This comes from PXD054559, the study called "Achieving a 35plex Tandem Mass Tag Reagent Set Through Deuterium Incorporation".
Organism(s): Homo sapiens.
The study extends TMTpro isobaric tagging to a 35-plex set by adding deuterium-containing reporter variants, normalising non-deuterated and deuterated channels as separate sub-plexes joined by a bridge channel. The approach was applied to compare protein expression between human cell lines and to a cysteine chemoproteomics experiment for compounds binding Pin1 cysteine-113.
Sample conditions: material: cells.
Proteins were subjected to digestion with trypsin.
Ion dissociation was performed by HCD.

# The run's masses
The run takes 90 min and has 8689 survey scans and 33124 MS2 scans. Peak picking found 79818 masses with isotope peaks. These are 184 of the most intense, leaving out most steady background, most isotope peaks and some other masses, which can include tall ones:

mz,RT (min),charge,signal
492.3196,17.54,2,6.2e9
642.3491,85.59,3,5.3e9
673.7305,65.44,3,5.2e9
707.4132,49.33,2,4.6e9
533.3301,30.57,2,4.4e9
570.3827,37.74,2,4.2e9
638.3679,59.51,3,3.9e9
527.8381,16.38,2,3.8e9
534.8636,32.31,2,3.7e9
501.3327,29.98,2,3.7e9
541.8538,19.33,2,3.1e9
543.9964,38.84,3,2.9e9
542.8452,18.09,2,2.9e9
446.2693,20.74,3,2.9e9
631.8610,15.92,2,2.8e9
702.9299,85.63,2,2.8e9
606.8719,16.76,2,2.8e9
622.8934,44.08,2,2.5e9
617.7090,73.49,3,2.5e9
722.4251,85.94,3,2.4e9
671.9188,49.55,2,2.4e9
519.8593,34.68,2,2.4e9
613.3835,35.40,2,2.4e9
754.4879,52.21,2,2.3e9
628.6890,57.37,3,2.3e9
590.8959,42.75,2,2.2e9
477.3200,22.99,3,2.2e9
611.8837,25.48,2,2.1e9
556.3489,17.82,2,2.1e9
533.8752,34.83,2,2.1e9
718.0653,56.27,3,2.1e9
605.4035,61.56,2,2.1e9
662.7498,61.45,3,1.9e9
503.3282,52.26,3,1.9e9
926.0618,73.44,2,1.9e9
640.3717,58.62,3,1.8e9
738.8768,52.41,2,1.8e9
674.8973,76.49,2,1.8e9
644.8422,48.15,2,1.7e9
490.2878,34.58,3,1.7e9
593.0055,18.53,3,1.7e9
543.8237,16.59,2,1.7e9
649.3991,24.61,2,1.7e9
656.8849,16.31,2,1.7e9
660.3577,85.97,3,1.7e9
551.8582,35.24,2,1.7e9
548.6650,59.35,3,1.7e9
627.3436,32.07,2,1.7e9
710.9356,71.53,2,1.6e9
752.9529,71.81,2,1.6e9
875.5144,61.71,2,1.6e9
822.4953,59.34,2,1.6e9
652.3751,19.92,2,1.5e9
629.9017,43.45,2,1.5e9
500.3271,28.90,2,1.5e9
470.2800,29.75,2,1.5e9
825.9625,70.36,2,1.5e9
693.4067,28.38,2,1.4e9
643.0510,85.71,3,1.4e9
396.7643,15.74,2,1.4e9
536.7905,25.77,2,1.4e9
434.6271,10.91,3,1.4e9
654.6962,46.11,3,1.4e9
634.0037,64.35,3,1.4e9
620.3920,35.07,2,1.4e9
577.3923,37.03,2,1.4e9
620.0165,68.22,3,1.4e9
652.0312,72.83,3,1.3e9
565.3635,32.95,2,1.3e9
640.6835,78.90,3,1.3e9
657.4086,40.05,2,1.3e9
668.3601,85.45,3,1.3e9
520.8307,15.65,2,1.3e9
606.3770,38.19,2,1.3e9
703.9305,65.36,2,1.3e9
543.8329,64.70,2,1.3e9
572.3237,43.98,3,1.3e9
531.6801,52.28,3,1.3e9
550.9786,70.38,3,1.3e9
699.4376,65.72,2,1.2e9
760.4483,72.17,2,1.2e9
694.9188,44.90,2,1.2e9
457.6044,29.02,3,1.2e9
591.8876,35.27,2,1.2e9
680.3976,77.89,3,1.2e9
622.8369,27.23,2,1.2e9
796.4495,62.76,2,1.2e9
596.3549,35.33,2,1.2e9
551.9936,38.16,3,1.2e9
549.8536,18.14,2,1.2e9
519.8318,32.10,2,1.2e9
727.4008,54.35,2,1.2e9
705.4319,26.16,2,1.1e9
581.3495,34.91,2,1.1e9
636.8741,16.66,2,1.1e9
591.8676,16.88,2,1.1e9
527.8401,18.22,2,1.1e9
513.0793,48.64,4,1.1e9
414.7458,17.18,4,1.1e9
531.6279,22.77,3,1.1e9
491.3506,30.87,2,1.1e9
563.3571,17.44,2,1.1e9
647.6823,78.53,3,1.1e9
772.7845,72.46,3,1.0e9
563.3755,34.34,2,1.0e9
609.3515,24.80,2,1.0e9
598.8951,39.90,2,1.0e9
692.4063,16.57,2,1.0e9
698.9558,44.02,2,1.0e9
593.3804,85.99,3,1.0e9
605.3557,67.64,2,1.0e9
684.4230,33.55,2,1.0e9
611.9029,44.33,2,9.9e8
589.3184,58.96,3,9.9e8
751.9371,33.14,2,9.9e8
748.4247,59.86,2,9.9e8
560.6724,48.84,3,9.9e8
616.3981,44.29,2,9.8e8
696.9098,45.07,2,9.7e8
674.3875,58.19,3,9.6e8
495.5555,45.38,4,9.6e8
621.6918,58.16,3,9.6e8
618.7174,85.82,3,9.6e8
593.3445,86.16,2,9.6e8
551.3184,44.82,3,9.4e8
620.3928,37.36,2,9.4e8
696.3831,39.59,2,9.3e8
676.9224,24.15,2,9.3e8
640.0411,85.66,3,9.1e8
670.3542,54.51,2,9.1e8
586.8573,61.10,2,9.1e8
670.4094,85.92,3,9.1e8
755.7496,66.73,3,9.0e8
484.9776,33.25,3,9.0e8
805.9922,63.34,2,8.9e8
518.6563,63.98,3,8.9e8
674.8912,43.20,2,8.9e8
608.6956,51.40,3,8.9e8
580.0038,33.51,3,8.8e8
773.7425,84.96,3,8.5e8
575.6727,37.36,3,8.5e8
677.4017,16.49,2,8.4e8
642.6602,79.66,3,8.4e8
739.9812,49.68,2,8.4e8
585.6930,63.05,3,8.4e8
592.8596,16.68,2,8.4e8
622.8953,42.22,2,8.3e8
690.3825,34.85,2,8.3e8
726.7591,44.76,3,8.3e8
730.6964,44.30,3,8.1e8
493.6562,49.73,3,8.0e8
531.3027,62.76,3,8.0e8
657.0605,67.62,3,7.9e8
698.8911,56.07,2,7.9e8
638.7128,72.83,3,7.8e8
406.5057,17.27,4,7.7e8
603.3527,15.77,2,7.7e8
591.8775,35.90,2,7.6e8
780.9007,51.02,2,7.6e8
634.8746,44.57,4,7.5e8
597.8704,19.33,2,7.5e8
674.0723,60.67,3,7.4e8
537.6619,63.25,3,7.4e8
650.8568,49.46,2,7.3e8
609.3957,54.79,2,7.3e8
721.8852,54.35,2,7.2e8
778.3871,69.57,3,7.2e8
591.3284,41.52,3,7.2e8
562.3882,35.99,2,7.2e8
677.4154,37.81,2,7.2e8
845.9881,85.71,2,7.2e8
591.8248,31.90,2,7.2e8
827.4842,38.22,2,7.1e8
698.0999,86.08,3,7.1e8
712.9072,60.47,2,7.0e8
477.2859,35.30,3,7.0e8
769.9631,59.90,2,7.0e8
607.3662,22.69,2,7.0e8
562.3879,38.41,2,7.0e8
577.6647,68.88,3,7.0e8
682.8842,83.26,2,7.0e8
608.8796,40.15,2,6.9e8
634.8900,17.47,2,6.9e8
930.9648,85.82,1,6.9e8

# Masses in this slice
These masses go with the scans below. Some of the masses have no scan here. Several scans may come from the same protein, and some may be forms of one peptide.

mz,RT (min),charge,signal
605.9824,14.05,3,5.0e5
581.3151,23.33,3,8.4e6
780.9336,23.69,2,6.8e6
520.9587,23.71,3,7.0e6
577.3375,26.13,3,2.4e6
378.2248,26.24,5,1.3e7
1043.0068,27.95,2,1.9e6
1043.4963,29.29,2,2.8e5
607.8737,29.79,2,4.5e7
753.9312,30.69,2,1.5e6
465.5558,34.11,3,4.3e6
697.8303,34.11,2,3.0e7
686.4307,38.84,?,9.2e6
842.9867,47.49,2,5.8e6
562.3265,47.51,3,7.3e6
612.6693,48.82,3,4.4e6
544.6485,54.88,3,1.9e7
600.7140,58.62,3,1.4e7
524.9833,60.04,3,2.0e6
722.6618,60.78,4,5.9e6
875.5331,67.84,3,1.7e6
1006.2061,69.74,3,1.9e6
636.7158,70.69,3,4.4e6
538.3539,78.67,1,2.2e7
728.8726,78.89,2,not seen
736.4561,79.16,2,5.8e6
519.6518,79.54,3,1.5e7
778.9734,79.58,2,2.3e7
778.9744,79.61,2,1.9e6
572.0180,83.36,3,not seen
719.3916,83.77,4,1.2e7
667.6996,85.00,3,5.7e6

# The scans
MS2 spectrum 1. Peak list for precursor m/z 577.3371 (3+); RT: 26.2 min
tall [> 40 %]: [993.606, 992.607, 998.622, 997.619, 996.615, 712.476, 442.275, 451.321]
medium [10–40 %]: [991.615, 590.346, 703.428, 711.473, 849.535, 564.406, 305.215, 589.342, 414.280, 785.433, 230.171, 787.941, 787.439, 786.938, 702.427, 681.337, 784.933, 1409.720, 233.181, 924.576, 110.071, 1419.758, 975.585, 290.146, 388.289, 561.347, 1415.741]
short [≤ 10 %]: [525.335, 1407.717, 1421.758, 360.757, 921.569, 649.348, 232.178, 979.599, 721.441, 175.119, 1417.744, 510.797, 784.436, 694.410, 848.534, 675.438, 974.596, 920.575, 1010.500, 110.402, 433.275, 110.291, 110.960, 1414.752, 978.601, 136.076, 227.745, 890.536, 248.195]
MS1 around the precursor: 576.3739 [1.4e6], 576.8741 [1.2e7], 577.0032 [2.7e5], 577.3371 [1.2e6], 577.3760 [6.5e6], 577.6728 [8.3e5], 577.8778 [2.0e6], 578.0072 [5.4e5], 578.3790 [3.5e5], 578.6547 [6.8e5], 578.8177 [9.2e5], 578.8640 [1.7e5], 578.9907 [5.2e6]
Sequences that fit:
* [TMTpro]-SSSDLSEIRK[TMTpro] - 50%
* something else - 50%
Source protein: Sentrin-specific protease 7 (SENP7, Q9BQF6), if the peptide is right
Fragment matches:
y1+	451.321
tag ion	305.215
b4+	681.337
y6++	525.335
y3++	360.757
b7+	1010.500

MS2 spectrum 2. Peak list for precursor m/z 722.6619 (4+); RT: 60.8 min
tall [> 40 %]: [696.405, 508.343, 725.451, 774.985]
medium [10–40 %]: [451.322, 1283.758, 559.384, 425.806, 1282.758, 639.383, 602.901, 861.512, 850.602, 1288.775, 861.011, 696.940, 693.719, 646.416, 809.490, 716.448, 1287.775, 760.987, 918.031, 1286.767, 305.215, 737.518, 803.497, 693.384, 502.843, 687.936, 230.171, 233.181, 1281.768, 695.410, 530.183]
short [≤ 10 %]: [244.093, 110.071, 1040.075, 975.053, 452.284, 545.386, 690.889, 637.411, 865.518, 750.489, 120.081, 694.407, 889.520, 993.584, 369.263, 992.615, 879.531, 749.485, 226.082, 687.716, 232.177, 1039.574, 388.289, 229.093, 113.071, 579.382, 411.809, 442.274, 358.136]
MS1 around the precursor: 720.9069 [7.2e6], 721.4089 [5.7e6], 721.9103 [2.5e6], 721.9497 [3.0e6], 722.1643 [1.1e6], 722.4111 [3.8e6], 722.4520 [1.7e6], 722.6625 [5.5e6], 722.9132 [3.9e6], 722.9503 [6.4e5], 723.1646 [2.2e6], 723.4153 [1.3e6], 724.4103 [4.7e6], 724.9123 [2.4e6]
Sequences that fit:
* [TMTpro]-K[TMTpro]IPGISSTGVGDGGNELGMGK[TMTpro] as its M+1 isotope - 99%
Source protein: D-glutamate cyclase, mitochondrial (DGLUCY, Q7Z3D6)
Fragment matches:
y4+	696.405
y2+	508.343
b9++	725.451
b10++	774.985
y1+	451.322
b5++	559.384
b2++	425.806
y3+	639.383
b6++	602.901
b12++ isotope	861.512
b2+	850.602
b12++	861.011
b8++	696.940
b7++	646.416
y5+	809.490
b9-H2O++	716.448
b14++	918.031
tag ion	305.215
b1+	737.518
b11++	803.497
b4++	502.843
b8-H2O++	687.936
internal NE	244.093
b16++ isotope	1040.075
b15++	975.053
b7-H2O++	637.411
b13++	889.520
b1++	369.263
internal NE-H2O	226.082
b16++	1039.574
internal GGN	229.093
internal GGNE	358.136

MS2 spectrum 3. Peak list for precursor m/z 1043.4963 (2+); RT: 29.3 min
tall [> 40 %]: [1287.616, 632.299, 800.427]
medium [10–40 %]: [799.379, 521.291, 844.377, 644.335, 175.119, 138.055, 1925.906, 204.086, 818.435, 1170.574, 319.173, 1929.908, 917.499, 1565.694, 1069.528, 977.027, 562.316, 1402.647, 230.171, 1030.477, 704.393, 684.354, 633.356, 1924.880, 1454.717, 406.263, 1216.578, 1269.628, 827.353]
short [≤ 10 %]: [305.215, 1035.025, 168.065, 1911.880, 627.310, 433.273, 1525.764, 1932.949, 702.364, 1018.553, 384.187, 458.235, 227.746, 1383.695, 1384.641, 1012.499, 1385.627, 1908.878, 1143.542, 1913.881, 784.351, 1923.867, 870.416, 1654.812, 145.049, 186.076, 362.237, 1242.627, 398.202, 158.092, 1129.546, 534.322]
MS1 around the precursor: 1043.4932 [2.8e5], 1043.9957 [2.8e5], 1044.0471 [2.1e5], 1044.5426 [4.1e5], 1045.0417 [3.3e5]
Sequences that fit:
* [TMTpro]-TDYN[Deamidated]ASVSVPDSSGPER - 99%
Source protein: Heterogeneous nuclear ribonucleoprotein K (HNRNPK, P61978)
Fragment matches:
y13+	1287.616
y6+	632.299
b4+	799.379
b2+	521.291
y8+	844.377
y1+	175.119
y15+	1565.694
y14+	1402.647
y10+	1030.477
b3+	684.354
b1+	406.263
y12+	1216.578
y8-NH3+	827.353
tag ion	305.215
b16+	1911.880
y3-NH3+	384.187
y4+	458.235
y14-H2O+	1384.641
y14-NH3+	1385.627
b8+	1143.542
b5+	870.416
b9+	1242.627
y1-NH3+	158.092
y11+	1129.546

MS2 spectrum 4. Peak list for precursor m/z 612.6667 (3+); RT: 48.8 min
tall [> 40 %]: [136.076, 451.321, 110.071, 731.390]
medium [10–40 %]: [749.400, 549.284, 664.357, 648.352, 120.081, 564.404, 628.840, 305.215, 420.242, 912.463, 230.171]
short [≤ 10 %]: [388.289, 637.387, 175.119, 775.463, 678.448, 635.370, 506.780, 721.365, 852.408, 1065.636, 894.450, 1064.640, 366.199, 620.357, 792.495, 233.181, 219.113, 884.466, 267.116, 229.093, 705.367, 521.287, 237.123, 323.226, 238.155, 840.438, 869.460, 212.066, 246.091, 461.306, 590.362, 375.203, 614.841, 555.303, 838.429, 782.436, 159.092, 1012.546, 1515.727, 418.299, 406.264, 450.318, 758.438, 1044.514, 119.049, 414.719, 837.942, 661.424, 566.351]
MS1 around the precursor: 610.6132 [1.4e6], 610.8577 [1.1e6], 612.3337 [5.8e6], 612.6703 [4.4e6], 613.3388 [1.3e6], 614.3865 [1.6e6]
Sequences that fit:
* [TMTpro]-DEVTYMNNLK[TMTpro] as its M+1 isotope - 99%
Source protein: GRIP and coiled-coil domain-containing protein 2 (GCC2, Q8IWJ2)
Fragment matches:
Imm-Y	136.076
y1+	451.321
b4-H2O+	731.390
b4+	749.400
b2+	549.284
b3+	648.352
y2+	564.404
tag ion	305.215
b1+	420.242
b5+	912.463
y4-NH3+	775.463
y3+	678.448
b5-H2O+	894.450
a3+	620.357
y4+	792.495
a5+	884.466
internal NN	229.093
a2+	521.287
internal MN	246.091
y3-NH3+	661.424

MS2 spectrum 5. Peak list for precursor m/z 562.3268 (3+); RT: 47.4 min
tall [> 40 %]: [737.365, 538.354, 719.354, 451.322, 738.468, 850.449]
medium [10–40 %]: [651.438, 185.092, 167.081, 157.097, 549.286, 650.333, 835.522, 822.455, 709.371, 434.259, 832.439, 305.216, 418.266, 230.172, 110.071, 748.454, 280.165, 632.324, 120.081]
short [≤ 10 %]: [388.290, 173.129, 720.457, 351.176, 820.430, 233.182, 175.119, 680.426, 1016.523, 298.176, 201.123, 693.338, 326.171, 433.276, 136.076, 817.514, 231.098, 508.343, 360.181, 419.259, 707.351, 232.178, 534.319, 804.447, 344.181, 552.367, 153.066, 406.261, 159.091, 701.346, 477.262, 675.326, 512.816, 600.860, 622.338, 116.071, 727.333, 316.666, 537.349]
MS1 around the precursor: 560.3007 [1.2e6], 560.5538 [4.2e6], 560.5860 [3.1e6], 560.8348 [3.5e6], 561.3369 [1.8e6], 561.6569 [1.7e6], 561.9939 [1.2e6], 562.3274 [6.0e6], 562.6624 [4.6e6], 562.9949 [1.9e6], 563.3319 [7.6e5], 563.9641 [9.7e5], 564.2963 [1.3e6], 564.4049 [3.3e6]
Sequences that fit:
* [TMTpro]-EDTSLPSLSK[TMTpro] - 99%
Source protein: Rho GTPase-activating protein 35 (ARHGAP35, Q9NRY4)
Fragment matches:
b4+	737.365
y2+	538.354
b4-H2O+	719.354
y1+	451.322
y4+	738.468
b5+	850.449
y3+	651.438
internal PS	185.092
internal PS-H2O	167.081
internal PS-CO	157.097
b2+	549.286
b3+	650.333
y5+	835.522
a5+	822.455
a4+	709.371
b1+	434.259
b5-H2O+	832.439
tag ion	305.216
y5++	418.266
internal SLP-H2O	280.165
b3-H2O+	632.324
internal SL-CO	173.129
y4-H2O+	720.457
b7-H2O+	1016.523
internal SLP	298.176
internal SL	201.123
y5-H2O+	817.514
a1+	406.261
a3+	622.338

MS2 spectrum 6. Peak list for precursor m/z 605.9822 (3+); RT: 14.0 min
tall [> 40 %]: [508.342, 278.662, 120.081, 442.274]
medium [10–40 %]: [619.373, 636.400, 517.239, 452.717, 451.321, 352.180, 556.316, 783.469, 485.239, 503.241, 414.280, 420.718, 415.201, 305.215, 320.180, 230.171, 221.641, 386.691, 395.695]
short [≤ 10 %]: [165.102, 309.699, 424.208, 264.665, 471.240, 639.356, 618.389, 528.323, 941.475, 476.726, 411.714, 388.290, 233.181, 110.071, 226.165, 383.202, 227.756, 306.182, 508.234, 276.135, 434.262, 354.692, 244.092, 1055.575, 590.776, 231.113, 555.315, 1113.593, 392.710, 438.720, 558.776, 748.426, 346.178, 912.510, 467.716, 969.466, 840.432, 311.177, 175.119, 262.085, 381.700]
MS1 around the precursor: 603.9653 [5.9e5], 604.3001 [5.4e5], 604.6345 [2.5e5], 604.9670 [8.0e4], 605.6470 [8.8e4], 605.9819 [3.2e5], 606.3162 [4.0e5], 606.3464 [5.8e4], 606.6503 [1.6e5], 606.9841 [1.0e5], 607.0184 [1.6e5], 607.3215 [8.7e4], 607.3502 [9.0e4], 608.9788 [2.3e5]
Sequences that fit:
* [TMTpro]-HNM[Oxidation]SGGEFQGK[TMTpro] - 99%
Source protein: Mediator of RNA polymerase II transcription subunit 1 (MED1, Q15648)
Fragment matches:
y2+	508.342
b2++	278.662
Imm-F	120.081
b1+	442.274
y3-NH3+	619.373
y3+	636.400
b7++	517.239
b6++	452.717
y1+	451.321
b3++	352.180
b2+	556.316
y4+	783.469
a1+	414.280
b5-H2O++	415.201
tag ion	305.215
b1++	221.641
b4-H2O++	386.691
b4++	395.695
b5++	424.208
b3-CH4SO+	639.356
y3-H2O+	618.389
a2+	528.323
Imm-H	110.071
y1++	226.165
b7-H2O++	508.234
internal FQ	276.135
internal GGE	244.092
b8++	590.776
y8+	1113.593
y5+	912.510
b7-CH4SO+	969.466
b6-CH4SO+	840.432
internal NM[Oxidation]	262.085

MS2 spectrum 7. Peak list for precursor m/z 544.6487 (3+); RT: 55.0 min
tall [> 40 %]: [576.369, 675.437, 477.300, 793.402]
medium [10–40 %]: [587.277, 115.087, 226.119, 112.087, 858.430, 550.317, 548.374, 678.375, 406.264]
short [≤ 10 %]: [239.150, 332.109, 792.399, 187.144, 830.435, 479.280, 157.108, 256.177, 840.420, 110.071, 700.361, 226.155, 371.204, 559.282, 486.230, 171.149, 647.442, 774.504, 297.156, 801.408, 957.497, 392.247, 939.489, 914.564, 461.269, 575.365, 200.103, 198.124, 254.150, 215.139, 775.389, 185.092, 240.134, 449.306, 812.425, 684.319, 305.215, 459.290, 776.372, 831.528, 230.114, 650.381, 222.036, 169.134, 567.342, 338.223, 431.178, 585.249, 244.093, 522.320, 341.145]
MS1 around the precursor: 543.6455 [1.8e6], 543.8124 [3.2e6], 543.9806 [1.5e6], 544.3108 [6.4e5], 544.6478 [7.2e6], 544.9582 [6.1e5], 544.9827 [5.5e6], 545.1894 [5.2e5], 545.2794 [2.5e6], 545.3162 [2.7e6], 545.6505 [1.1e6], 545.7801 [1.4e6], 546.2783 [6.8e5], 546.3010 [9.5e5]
Sequences that fit: no reliable match

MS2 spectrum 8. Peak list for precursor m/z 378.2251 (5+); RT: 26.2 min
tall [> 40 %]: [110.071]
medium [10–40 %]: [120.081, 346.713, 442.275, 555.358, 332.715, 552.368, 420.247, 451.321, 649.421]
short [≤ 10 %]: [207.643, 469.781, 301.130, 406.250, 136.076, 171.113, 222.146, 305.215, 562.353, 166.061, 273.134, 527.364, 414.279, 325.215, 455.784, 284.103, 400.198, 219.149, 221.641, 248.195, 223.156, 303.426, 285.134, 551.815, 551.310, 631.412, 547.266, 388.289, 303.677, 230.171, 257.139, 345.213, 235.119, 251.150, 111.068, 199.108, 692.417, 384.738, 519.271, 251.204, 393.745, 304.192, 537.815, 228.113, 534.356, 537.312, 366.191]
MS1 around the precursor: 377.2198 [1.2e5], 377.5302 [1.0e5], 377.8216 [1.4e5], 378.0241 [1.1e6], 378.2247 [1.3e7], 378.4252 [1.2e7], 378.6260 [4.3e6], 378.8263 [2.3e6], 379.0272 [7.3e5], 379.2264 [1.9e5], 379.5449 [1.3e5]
Sequences that fit:
* [TMTpro]-HIHFVYHPTK[TMTpro] - 99%
Source protein: Rho GTPase-activating protein 35 (ARHGAP35, Q9NRY4)
Fragment matches:
Imm-H	110.071
Imm-F	120.081
b3++	346.713
b1+	442.275
b2+	555.358
y2+	552.368
b4++	420.247
y1+	451.321
y3+	649.421
b5++	469.781
internal YH	301.130
Imm-Y	136.076
internal PT-CO	171.113
tag ion	305.215
internal YH-CO	273.134
a2+	527.364
a1+	414.279
y3++	325.215
internal VYH	400.198
b1++	221.641
internal IH-CO	223.156
internal HF	285.134
b6++ isotope	551.815
b6++	551.310
y3-H2O+	631.412
internal HFVY	547.266
internal HF-CO	257.139
internal HP	235.119
internal IH	251.150
internal PT	199.108
b3+	692.417
y4-H2O++	384.738
y4++	393.745
y2-H2O+	534.356

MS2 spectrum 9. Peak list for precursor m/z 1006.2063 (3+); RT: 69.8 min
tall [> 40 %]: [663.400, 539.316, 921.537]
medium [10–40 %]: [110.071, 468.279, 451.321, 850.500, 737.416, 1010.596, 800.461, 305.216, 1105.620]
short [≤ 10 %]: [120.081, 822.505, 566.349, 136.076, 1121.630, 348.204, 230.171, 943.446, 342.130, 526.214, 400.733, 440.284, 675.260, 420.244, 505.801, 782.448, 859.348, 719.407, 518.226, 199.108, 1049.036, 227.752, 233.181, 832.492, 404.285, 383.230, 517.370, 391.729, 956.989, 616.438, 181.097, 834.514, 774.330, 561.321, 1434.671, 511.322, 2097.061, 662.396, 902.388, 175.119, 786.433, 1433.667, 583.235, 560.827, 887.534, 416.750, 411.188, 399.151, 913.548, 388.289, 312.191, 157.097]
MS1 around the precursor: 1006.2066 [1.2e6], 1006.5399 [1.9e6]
Sequences that fit:
* [TMTpro]-YAPTIAPSPEDGFEVQPLHPDK[TMTpro] - 99%
Source protein: Sodium- and chloride-dependent glycine transporter 1 (SLC6A9, P48067)
Fragment matches:
y3+	663.400
b2+	539.316
b6+	921.537
Imm-H	110.071
b1+	468.279
y1+	451.321
b5+	850.500
b4+	737.416
y6+	1010.596
y4+	800.461
tag ion	305.216
b8+	1105.620
Imm-F	120.081
a5+	822.505
y2+	566.349
Imm-Y	136.076
y7-NH3+	1121.630
internal PLH	348.204
internal PED	342.130
internal PSPED	526.214
y4++	400.733
a1+	440.284
internal PEDGFE	675.260
y6++	505.801
y4-H2O+	782.448
b4-H2O+	719.407
internal PT	199.108
b5-H2O+	832.492
internal APTI	383.230
y4-H2O++	391.729
internal PT-H2O	181.097
y7-NH3++	561.321
a2+	511.322
internal PSPEDG	583.235
y7-H2O++	560.827
internal PSPE	411.188
internal PEDG	399.151
y5+	913.548
internal PTI	312.191

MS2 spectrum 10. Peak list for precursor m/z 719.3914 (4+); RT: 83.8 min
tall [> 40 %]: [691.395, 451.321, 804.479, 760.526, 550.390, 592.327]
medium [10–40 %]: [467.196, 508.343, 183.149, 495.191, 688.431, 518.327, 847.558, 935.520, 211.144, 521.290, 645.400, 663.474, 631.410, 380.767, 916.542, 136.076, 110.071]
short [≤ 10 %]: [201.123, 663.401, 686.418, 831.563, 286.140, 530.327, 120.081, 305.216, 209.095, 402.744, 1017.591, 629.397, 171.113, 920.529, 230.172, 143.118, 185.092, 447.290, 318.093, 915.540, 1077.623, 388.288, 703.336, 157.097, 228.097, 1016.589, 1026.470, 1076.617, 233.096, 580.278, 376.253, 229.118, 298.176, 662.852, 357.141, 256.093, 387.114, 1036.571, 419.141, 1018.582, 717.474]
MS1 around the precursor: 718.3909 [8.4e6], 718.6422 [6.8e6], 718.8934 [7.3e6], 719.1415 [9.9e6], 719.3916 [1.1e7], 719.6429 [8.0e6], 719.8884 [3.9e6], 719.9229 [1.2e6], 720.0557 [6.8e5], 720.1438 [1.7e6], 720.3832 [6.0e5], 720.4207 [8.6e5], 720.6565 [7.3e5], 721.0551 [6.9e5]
Sequences that fit:
* [TMTpro]-TDAVLMTSDDSVTGSELSPLVK[TMTpro] as its M+1 isotope - 99%
Source protein: Histone-lysine N-methyltransferase SETD2 (SETD2, Q9BYW2)
Fragment matches:
b4+	691.395
y1+	451.321
b5+	804.479
y4+	760.526
y2+	550.390
b3+	592.327
internal PL-CO	183.149
y5+	847.558
b6+	935.520
internal PL	211.144
b2+	521.290
y3+	663.474
y4++	380.767
internal VT	201.123
a4+	663.401
internal DAV	286.140
tag ion	305.216
internal AV	171.113
internal AV-CO	143.118
internal SP	185.092
internal SDD	318.093
internal SP-CO	157.097
internal MT	233.096
internal LSP	298.176
b7+	1036.571
internal TSDD	419.141

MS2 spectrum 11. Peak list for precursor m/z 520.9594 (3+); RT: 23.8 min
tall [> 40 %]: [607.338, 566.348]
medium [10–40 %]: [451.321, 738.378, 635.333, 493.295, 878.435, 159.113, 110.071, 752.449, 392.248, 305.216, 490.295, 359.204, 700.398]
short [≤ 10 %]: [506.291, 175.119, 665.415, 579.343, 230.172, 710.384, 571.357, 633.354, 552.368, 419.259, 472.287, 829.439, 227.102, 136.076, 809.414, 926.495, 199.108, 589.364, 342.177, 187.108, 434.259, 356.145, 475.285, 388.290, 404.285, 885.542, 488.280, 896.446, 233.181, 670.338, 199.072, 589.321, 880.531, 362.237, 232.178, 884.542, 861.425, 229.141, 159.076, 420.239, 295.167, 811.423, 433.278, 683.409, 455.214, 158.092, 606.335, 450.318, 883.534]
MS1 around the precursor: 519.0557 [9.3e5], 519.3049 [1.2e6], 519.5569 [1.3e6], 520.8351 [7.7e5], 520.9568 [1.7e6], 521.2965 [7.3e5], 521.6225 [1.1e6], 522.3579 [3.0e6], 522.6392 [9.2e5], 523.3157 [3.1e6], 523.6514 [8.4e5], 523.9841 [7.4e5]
Sequences that fit:
* [TMTpro]-STNMASVDK[TMTpro] - 99%
Source protein: Histone-lysine N-methyltransferase SETDB1 (SETDB1, Q15047)
Fragment matches:
b3+	607.338
y2+	566.348
y1+	451.321
b4+	738.378
b2+	493.295
b6-H2O+	878.435
internal SV-CO	159.113
y4+	752.449
b1+	392.248
tag ion	305.216
y3+	665.415
a3+	579.343
a4+	710.384
b5+	809.414
internal SV	187.108
b2-H2O+	475.285
b6+	896.446
b3-H2O+	589.321
internal AS	159.076

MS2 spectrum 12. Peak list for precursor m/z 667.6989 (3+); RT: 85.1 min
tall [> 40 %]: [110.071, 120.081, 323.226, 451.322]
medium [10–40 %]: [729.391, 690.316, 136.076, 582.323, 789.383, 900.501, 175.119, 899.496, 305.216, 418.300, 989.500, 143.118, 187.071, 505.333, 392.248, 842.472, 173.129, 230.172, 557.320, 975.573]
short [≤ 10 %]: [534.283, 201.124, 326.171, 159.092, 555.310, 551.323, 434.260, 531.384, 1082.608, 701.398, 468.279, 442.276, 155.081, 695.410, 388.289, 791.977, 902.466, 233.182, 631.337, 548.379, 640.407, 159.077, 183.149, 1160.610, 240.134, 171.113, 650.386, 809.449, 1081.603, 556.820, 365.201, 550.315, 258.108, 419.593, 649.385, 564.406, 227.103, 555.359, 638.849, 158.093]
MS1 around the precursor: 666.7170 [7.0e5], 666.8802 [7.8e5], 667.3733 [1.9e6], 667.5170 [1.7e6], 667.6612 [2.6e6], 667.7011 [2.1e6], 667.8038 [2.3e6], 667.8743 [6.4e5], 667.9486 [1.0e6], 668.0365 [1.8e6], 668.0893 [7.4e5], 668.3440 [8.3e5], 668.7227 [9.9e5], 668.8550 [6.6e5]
Sequences that fit:
* [TMTpro]-YNFLGISIVGQSNER - 99%
Source protein: Segment polarity protein dishevelled homolog DVL-2 (DVL2, O14641) (or a close relative)
Fragment matches:
Imm-F	120.081
b3+	729.391
y6+	690.316
Imm-Y	136.076
b2+	582.323
y7+	789.383
b5+ isotope	900.501
y1+	175.119
b5+	899.496
tag ion	305.216
y9+	989.500
b4+	842.472
a3+	701.398
b1+	468.279
y8+	902.466
b7-H2O+	1081.603
y1-NH3+	158.093

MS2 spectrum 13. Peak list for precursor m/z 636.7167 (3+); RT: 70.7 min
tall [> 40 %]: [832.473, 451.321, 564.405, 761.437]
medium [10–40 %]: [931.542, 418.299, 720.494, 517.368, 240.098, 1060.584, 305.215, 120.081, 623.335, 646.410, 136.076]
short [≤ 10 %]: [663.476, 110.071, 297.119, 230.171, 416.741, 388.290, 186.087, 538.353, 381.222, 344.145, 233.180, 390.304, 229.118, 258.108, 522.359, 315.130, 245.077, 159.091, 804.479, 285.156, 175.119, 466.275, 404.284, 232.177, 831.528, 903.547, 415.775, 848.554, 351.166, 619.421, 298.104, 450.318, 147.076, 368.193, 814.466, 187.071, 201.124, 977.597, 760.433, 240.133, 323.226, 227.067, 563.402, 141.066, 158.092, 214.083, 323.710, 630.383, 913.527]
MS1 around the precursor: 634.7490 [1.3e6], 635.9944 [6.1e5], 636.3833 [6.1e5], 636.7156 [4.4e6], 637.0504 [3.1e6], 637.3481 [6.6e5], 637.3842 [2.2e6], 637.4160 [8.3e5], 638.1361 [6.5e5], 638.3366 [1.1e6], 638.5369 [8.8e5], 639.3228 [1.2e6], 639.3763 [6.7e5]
Sequences that fit:
* [TMTpro]-IVEDAVEQGVLK[TMTpro] - 99%
Source protein: D-glutamate cyclase, mitochondrial (DGLUCY, Q7Z3D6)
Fragment matches:
b5+	832.473
y1+	451.321
y2+	564.405
b4+	761.437
b6+	931.542
b1+	418.299
y4+	720.494
b2+	517.368
internal EQ-H2O	240.098
b7+	1060.584
tag ion	305.215
b3+	646.410
y3+	663.476
internal EQG-H2O	297.119
internal QG	186.087
internal VED	344.145
a1+	390.304
internal VE	229.118
internal EQ	258.108
internal EQG	315.130
internal ED	245.077
a5+	804.479
internal QGV	285.156
y5-NH3+	831.528
a6+	903.547
y5+	848.554
b5-H2O+	814.466
internal DA	187.071
internal VE-CO	201.124
y6+	977.597
internal ED-H2O	227.067
internal QG-CO	158.092
b6-H2O+	913.527

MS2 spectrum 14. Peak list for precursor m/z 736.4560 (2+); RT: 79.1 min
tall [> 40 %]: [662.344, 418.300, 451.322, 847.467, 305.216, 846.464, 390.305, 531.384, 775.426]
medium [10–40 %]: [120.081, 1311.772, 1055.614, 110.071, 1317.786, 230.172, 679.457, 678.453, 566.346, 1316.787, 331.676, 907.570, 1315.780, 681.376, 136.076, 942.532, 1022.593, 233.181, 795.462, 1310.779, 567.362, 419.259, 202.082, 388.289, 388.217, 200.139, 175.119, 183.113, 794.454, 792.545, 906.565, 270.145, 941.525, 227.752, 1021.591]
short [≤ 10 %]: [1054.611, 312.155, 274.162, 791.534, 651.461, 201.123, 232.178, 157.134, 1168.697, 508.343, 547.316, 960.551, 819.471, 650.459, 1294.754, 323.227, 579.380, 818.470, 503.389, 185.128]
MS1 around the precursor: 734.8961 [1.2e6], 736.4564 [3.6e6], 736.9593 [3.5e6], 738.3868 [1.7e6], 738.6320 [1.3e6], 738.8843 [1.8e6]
Sequences that fit:
* [TMTpro]-ILFLDDK[TMTpro] - 99%
Source protein: Histone-lysine N-methyltransferase SETDB1 (SETDB1, Q15047)
Fragment matches:
b1+	418.300
y1+	451.322
tag ion	305.216
a1+	390.305
b2+	531.384
Imm-F	120.081
b3+	678.453
y2+	566.346
y3+	681.376
y4+	794.454
b5+	906.565
y5+	941.525
b6+	1021.591
y6+	1054.611
b4+	791.534
a3+	650.459
a2+	503.389

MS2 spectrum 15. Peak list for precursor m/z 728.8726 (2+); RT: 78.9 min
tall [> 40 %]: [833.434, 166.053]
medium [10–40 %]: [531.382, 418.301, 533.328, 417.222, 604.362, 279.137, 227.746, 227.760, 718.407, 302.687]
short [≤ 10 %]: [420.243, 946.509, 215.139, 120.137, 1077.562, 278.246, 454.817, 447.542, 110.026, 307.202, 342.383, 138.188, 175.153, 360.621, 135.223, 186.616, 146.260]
Sequences that fit:
* [TMTpro]-DLANDIMTLM[Oxidation] - 99%
Source protein: AP-3 complex subunit delta-1 (AP3D1, O14617)
Fragment matches:
b5+	833.434
y1+	166.053
b2+	533.328
b3+	604.362
y2+	279.137
b4+	718.407
b1+	420.243
b6+	946.509
y2-CH4SO+	215.139
b7+	1077.562

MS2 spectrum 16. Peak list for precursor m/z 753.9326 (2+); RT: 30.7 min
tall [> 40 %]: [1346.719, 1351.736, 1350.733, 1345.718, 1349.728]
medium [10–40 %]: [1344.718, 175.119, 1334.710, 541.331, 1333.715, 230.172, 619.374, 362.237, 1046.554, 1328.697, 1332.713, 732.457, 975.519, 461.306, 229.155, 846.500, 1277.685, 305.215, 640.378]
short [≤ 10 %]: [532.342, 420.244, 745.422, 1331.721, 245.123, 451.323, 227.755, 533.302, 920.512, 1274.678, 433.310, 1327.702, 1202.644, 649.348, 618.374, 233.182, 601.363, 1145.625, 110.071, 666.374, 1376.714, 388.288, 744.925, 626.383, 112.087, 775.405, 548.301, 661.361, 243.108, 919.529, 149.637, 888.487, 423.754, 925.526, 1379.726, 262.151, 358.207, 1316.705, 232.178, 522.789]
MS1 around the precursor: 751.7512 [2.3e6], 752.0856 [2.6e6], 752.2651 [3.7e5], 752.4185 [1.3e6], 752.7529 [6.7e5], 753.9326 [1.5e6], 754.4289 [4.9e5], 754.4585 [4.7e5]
Sequences that fit:
* [TMTpro]-GVASLNQSALSR - 99%
Source protein: Roquin-2 (RC3H2, Q9HBD1)
Fragment matches:
y1+	175.119
b4+	619.374
b1+	362.237
y10+	1046.554
b5+	732.457
y9+	975.519
b2+	461.306
b6+	846.500
tag ion	305.215
b3+	532.342
precursor-NH3++	745.422
y2-NH3+	245.123
y5+	533.302
a2+	433.310
b4-H2O+	601.363
y11+	1145.625
precursor-H2O++	744.925
Imm-R-NH3	112.087
y7+	775.405
y6+	661.361
y8+	888.487
y2+	262.151
y3-NH3+	358.207

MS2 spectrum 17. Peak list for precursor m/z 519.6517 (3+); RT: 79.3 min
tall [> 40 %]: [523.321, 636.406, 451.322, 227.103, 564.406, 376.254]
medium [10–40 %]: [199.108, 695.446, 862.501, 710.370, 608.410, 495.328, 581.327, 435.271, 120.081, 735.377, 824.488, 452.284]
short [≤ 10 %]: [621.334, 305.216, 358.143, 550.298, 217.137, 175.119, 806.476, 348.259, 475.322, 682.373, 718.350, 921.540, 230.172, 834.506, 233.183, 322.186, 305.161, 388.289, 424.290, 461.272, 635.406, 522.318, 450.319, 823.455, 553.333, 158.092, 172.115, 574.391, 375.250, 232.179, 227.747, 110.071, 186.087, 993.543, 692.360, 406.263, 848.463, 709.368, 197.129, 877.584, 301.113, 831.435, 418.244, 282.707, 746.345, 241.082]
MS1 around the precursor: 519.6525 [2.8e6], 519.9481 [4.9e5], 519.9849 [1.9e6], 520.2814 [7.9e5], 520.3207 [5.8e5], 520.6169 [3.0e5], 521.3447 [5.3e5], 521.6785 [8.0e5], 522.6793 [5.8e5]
Sequences that fit:
* [TMTpro]-AFIPEMLK[TMTpro] - 99%
Source protein: Nuclear respiratory factor 1 (NRF1, Q16656)
Fragment matches:
b2+	523.321
b3+	636.406
y1+	451.322
internal PE	227.103
y2+	564.406
b1+	376.254
internal PE-CO	199.108
y3+	695.446
b5+	862.501
a3+	608.410
a2+	495.328
Imm-F	120.081
y4+	824.488
tag ion	305.216
internal PEM	358.143
y4-H2O+	806.476
a1+	348.259
y5+	921.540
a5+	834.506
y5++	461.272
b6+	993.543
y2++	282.707

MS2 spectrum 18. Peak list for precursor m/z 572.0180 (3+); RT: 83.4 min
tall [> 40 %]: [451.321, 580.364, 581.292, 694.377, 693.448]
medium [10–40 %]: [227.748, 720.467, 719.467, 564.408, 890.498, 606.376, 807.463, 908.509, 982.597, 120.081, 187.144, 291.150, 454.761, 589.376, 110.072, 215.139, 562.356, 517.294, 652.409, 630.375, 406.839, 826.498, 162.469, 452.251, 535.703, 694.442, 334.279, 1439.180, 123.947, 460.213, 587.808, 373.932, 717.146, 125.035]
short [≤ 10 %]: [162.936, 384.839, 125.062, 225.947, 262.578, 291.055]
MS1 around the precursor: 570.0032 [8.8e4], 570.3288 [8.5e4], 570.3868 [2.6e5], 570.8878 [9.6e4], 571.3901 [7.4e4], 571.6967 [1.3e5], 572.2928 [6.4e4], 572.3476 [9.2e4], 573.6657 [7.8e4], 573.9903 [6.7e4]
Sequences that fit:
* [TMTpro]-M[Oxidation]ELITILEK[TMTpro] - 99%
Source protein: Importin subunit beta-1 (KPNB1, Q14974)
Fragment matches:
y1+	451.321
y2+	580.364
b2+	581.292
b3+	694.377
y3+	693.448
b5-H2O+	890.498
b4+	807.463
b5+	908.509
internal IT-CO	187.144
internal IT	215.139
y2-H2O+	562.356
b2-CH4SO+	517.294
b3-CH4SO+	630.375
b1+	452.251

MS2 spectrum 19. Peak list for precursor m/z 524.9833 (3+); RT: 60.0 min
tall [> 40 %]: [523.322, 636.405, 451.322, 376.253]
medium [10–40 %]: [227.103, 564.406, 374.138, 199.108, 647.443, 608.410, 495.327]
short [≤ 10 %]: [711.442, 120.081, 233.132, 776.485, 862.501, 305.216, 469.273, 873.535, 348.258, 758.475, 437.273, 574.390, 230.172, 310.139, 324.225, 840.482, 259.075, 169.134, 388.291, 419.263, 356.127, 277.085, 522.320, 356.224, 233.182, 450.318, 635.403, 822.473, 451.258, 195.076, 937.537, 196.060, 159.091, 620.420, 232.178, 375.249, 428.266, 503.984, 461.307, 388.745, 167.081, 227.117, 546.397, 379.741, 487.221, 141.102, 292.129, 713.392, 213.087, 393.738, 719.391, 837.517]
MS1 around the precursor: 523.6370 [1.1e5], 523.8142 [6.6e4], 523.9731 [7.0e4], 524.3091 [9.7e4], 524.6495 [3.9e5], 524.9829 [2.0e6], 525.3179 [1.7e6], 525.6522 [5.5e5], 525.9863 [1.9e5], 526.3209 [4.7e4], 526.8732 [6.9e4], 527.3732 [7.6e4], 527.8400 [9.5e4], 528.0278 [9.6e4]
Compared with scan 17, the neutral mass is about 15.99 Da heavier. The peaks in common include that scan's b1+, b2+, b3+, b5+, y1+ and y2+. Moved by the same mass, divided by the ion's charge: that scan's y3+ to 711.442, y4+ to 840.482, y5+ to 937.537, y5++ to 469.273.
Sequences that fit:
* [TMTpro]-AFIPEM[Oxidation]LK[TMTpro] - 99%
Source protein: Nuclear respiratory factor 1 (NRF1, Q16656)
Fragment matches:
b2+	523.322
b3+	636.405
y1+	451.322
b1+	376.253
internal PE	227.103
y2+	564.406
internal PEM[Oxidation]	374.138
internal PE-CO	199.108
y3-CH4SO+	647.443
a3+	608.410
a2+	495.327
y3+	711.442
Imm-F	120.081
y4-CH4SO+	776.485
b5+	862.501
tag ion	305.216
y5++	469.273
y5-CH4SO+	873.535
a1+	348.258
y5-CH4SO++	437.273
y3-CH4SO++	324.225
y4+	840.482
internal EM[Oxidation]-H2O	259.075
internal PEM[Oxidation]-H2O	356.127
internal EM[Oxidation]	277.085
y3++	356.224
y4-H2O+	822.473
y5+	937.537
y2-H2O+	546.397
internal IPEM[Oxidation]	487.221

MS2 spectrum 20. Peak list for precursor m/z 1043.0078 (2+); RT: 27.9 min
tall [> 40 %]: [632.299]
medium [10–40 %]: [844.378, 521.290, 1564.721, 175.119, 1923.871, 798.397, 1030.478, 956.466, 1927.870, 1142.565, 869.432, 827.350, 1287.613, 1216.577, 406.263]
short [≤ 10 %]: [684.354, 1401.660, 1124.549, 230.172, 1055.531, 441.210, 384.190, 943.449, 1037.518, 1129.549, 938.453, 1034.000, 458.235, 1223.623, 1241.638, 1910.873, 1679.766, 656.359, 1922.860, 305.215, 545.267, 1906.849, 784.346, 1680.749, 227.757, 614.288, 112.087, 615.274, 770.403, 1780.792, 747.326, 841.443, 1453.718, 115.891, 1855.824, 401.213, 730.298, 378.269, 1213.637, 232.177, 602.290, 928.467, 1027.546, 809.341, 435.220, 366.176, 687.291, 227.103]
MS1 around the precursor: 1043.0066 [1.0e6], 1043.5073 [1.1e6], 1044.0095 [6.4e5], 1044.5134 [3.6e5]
Compared with scan 3, the neutral mass is about 0.98 Da lighter. Recurring here: scan 3's y1+, y4+, y6+, y8+, y10+, y11+, y12+ and y13+. Moved by the same mass: that scan's b4+ to 798.397, b5+ to 869.432, b8+ to 1142.565, b9+ to 1241.638, b16+ to 1910.873.
Sequences that fit:
* [TMTpro]-TDYNASVSVPDSSGPER - 99%
Source protein: Heterogeneous nuclear ribonucleoprotein K (HNRNPK, P61978)
Fragment matches:
y6+	632.299
y8+	844.378
b2+	521.290
y15+	1564.721
y1+	175.119
b4+	798.397
y10+	1030.478
b6+	956.466
b8+	1142.565
b5+	869.432
y8-NH3+	827.350
y13+	1287.613
y12+	1216.577
b1+	406.263
b3+	684.354
y14+	1401.660
b8-H2O+	1124.549
b7+	1055.531
y4-NH3+	441.210
y3-NH3+	384.190
y9+	943.449
b7-H2O+	1037.518
y11+	1129.549
b6-H2O+	938.453
precursor-H2O++	1034.000
y4+	458.235
b9-H2O+	1223.623
b9+	1241.638
b16+	1910.873
y16+	1679.766
a3+	656.359
tag ion	305.215
y5+	545.267
y6-H2O+	614.288
Imm-R-NH3	112.087
y6-NH3+	615.274
a4+	770.403
y7+	747.326
a5+	841.443
b11+	1453.718
y3+	401.213
y7-NH3+	730.298
a1+	378.269
a9+	1213.637
a6+	928.467
internal PE	227.103

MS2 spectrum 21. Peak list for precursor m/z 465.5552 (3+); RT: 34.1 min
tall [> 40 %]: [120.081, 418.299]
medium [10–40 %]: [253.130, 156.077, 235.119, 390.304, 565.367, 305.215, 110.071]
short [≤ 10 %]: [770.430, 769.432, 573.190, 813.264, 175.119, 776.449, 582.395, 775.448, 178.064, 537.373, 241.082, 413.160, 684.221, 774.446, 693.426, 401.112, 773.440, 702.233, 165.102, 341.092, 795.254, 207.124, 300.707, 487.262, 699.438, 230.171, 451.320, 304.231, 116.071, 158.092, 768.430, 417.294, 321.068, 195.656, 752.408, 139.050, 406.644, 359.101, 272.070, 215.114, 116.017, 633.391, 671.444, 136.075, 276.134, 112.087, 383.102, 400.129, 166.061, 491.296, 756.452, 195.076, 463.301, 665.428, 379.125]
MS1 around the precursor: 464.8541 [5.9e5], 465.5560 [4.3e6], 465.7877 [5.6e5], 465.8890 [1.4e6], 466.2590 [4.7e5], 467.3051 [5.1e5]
Sequences that fit:
* [TMTpro]-LFQEC[Carbamidomethyl]C[Carbamidomethyl]PH - 99%
Source protein: Heterogeneous nuclear ribonucleoprotein K (HNRNPK, P61978)
Fragment matches:
Imm-F	120.081
b1+	418.299
y2+	253.130
y1+	156.077
y2-H2O+	235.119
a1+	390.304
b2+	565.367
tag ion	305.215
Imm-H	110.071
y4+	573.190
y6-NH3+	813.264
a2+	537.373
y3+	413.160
y5-H2O+	684.221
b3+	693.426
y5+	702.233
internal C[Carbamidomethyl]C[Carbamidomethyl]	321.068
y6-H2O++	406.644
internal FQ	276.134
a3+	665.428

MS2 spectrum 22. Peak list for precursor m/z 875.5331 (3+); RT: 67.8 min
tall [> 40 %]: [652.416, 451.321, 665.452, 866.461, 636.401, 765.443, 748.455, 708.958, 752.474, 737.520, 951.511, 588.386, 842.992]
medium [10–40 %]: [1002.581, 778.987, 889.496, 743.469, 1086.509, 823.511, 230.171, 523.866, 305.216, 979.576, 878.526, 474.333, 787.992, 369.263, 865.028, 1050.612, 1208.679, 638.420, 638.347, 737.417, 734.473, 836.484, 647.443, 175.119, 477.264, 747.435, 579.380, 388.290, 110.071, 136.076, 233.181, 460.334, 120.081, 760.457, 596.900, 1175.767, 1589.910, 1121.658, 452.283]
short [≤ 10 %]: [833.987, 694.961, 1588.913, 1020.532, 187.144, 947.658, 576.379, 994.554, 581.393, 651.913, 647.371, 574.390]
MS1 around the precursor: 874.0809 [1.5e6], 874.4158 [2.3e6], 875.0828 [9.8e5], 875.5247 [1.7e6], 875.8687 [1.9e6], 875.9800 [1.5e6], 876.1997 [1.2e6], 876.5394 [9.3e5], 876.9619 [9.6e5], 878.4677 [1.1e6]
Sequences that fit:
* [TMTpro]-K[TMTpro]PIVEQLSAATIEGQK[TMTpro] - 99%
Source protein: DNA-binding protein RFX7 (RFX7, Q2KHR2)
Fragment matches:
b6++	652.416
y1+	451.321
y3+	636.401
y4+	765.443
b7++	708.958
b8++	752.474
b1+	737.520
b5++	588.386
b9-H2O++	778.987
b8-H2O++	743.469
b10++	823.511
b4++	523.866
tag ion	305.216
y6+	979.576
y5+	878.526
b3++	474.333
b9++	787.992
b1++	369.263
b11-H2O++	865.028
y7+	1050.612
y9+	1208.679
y4-H2O+	747.435
y2+	579.380
b5+	1175.767
y8+	1121.658
b3+	947.658

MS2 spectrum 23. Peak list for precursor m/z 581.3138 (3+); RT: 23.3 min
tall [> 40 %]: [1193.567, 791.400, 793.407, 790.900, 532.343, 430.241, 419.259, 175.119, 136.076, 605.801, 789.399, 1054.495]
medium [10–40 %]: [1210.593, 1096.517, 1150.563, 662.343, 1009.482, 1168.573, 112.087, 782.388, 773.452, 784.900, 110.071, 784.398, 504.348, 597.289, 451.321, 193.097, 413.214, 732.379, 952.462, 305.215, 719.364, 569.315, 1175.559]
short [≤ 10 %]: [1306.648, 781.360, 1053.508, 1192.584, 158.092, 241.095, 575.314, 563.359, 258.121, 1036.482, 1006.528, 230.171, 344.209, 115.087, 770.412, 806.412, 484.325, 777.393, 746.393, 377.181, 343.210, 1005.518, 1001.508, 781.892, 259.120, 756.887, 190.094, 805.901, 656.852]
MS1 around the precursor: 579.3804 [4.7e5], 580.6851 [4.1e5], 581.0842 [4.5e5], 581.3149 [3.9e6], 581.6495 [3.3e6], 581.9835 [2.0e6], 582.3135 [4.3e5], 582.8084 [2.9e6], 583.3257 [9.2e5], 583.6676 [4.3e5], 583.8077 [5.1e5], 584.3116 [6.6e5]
Sequences that fit:
* [TMTpro]-NLPSGYGYRPASR - 99%
Source protein: Inositol hexakisphosphate and diphosphoinositol-pentakisphosphate kinase 2 (PPIP5K2, O43314)
Fragment matches:
y11-NH3+	1193.567
b2+	532.343
y4+	430.241
b1+	419.259
y1+	175.119
Imm-Y	136.076
y11++	605.801
y7-NH3+	789.399
y11+	1210.593
y10-NH3+	1096.517
y12++	662.343
y9-NH3+	1009.482
Imm-R-NH3	112.087
b5+	773.452
a2+	504.348
y11-NH3++	597.289
y4-NH3+	413.214
y6-NH3+	732.379
y8-NH3+	952.462
tag ion	305.215
y5-NH3+	569.315
y12-NH3+	1306.648
y11-H2O+	1192.584
y1-NH3+	158.092
precursor-H2O+++	575.314
b9++	656.852

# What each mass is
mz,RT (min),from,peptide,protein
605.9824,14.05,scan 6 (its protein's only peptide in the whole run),[TMTpro]-HNM[Oxidation]SGGEFQGK[TMTpro],MED1 (rests on one peptide)
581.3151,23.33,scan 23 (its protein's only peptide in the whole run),[TMTpro]-NLPSGYGYRPASR,PPIP5K2 (rests on one peptide)
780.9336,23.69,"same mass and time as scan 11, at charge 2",[TMTpro]-STNMASVDK[TMTpro],SETDB1
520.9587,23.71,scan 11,[TMTpro]-STNMASVDK[TMTpro],SETDB1
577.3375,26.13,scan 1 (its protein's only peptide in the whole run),[TMTpro]-SSSDLSEIRK[TMTpro] (uncertain),"SENP7, if the peptide is right (rests on one peptide)"
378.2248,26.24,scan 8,[TMTpro]-HIHFVYHPTK[TMTpro],ARHGAP35
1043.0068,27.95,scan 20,[TMTpro]-TDYNASVSVPDSSGPER,HNRNPK
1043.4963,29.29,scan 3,[TMTpro]-TDYN[Deamidated]ASVSVPDSSGPER,HNRNPK
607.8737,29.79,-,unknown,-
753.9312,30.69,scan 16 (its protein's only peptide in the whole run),[TMTpro]-GVASLNQSALSR,RC3H2 (rests on one peptide)
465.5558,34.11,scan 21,[TMTpro]-LFQEC[Carbamidomethyl]C[Carbamidomethyl]PH,HNRNPK
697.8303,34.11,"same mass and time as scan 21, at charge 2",[TMTpro]-LFQEC[Carbamidomethyl]C[Carbamidomethyl]PH,HNRNPK
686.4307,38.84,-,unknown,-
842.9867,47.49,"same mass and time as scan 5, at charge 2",[TMTpro]-EDTSLPSLSK[TMTpro],ARHGAP35
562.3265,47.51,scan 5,[TMTpro]-EDTSLPSLSK[TMTpro],ARHGAP35
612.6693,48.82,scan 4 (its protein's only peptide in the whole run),[TMTpro]-DEVTYMNNLK[TMTpro] as its M+1 isotope,GCC2 (rests on one peptide)
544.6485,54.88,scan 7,unknown,-
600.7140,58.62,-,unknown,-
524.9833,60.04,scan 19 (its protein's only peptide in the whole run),[TMTpro]-AFIPEM[Oxidation]LK[TMTpro],NRF1 (rests on one peptide)
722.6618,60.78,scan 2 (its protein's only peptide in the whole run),[TMTpro]-K[TMTpro]IPGISSTGVGDGGNELGMGK[TMTpro] as its M+1 isotope,DGLUCY (rests on one peptide)
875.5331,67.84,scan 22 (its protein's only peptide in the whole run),[TMTpro]-K[TMTpro]PIVEQLSAATIEGQK[TMTpro],RFX7 (rests on one peptide)
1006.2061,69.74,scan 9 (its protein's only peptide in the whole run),[TMTpro]-YAPTIAPSPEDGFEVQPLHPDK[TMTpro],SLC6A9 (rests on one peptide)
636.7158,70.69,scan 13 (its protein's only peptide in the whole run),[TMTpro]-IVEDAVEQGVLK[TMTpro],DGLUCY (rests on one peptide)
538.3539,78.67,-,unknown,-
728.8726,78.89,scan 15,[TMTpro]-DLANDIMTLM[Oxidation],AP3D1
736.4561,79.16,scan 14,[TMTpro]-ILFLDDK[TMTpro],SETDB1
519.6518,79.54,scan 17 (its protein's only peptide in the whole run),[TMTpro]-AFIPEMLK[TMTpro],NRF1 (rests on one peptide)
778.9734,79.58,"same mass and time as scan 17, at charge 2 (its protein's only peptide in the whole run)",[TMTpro]-AFIPEMLK[TMTpro],NRF1 (rests on one peptide)
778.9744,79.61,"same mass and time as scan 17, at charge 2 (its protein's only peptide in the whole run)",[TMTpro]-AFIPEMLK[TMTpro],NRF1 (rests on one peptide)
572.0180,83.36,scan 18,[TMTpro]-M[Oxidation]ELITILEK[TMTpro],KPNB1
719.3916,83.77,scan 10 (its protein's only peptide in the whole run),[TMTpro]-TDAVLMTSDDSVTGSELSPLVK[TMTpro] as its M+1 isotope,SETD2 (rests on one peptide)
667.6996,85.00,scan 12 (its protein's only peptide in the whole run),[TMTpro]-YNFLGISIVGQSNER,DVL2 (or a close relative) (rests on one peptide)

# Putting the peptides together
- Scans 2 and 13: 2 peptides of D-glutamate cyclase, mitochondrial (DGLUCY, Q7Z3D6). These scans cover residues 386-397 and 469-489 of its 616 residues.
- Scans 3, 20 and 21: 2 peptides of Heterogeneous nuclear ribonucleoprotein K (HNRNPK, P61978). These scans cover residues 70-86 and 180-187 of its 463 residues.
- Scans 5 and 8: 2 peptides of Rho GTPase-activating protein 35 (ARHGAP35, Q9NRY4). These scans cover residues 547-556 and 998-1007 of its 1499 residues.
- Scans 11 and 14: 2 peptides of Histone-lysine N-methyltransferase SETDB1 (SETDB1, Q15047). These scans cover residues 377-383 and 1179-1187 of its 1291 residues.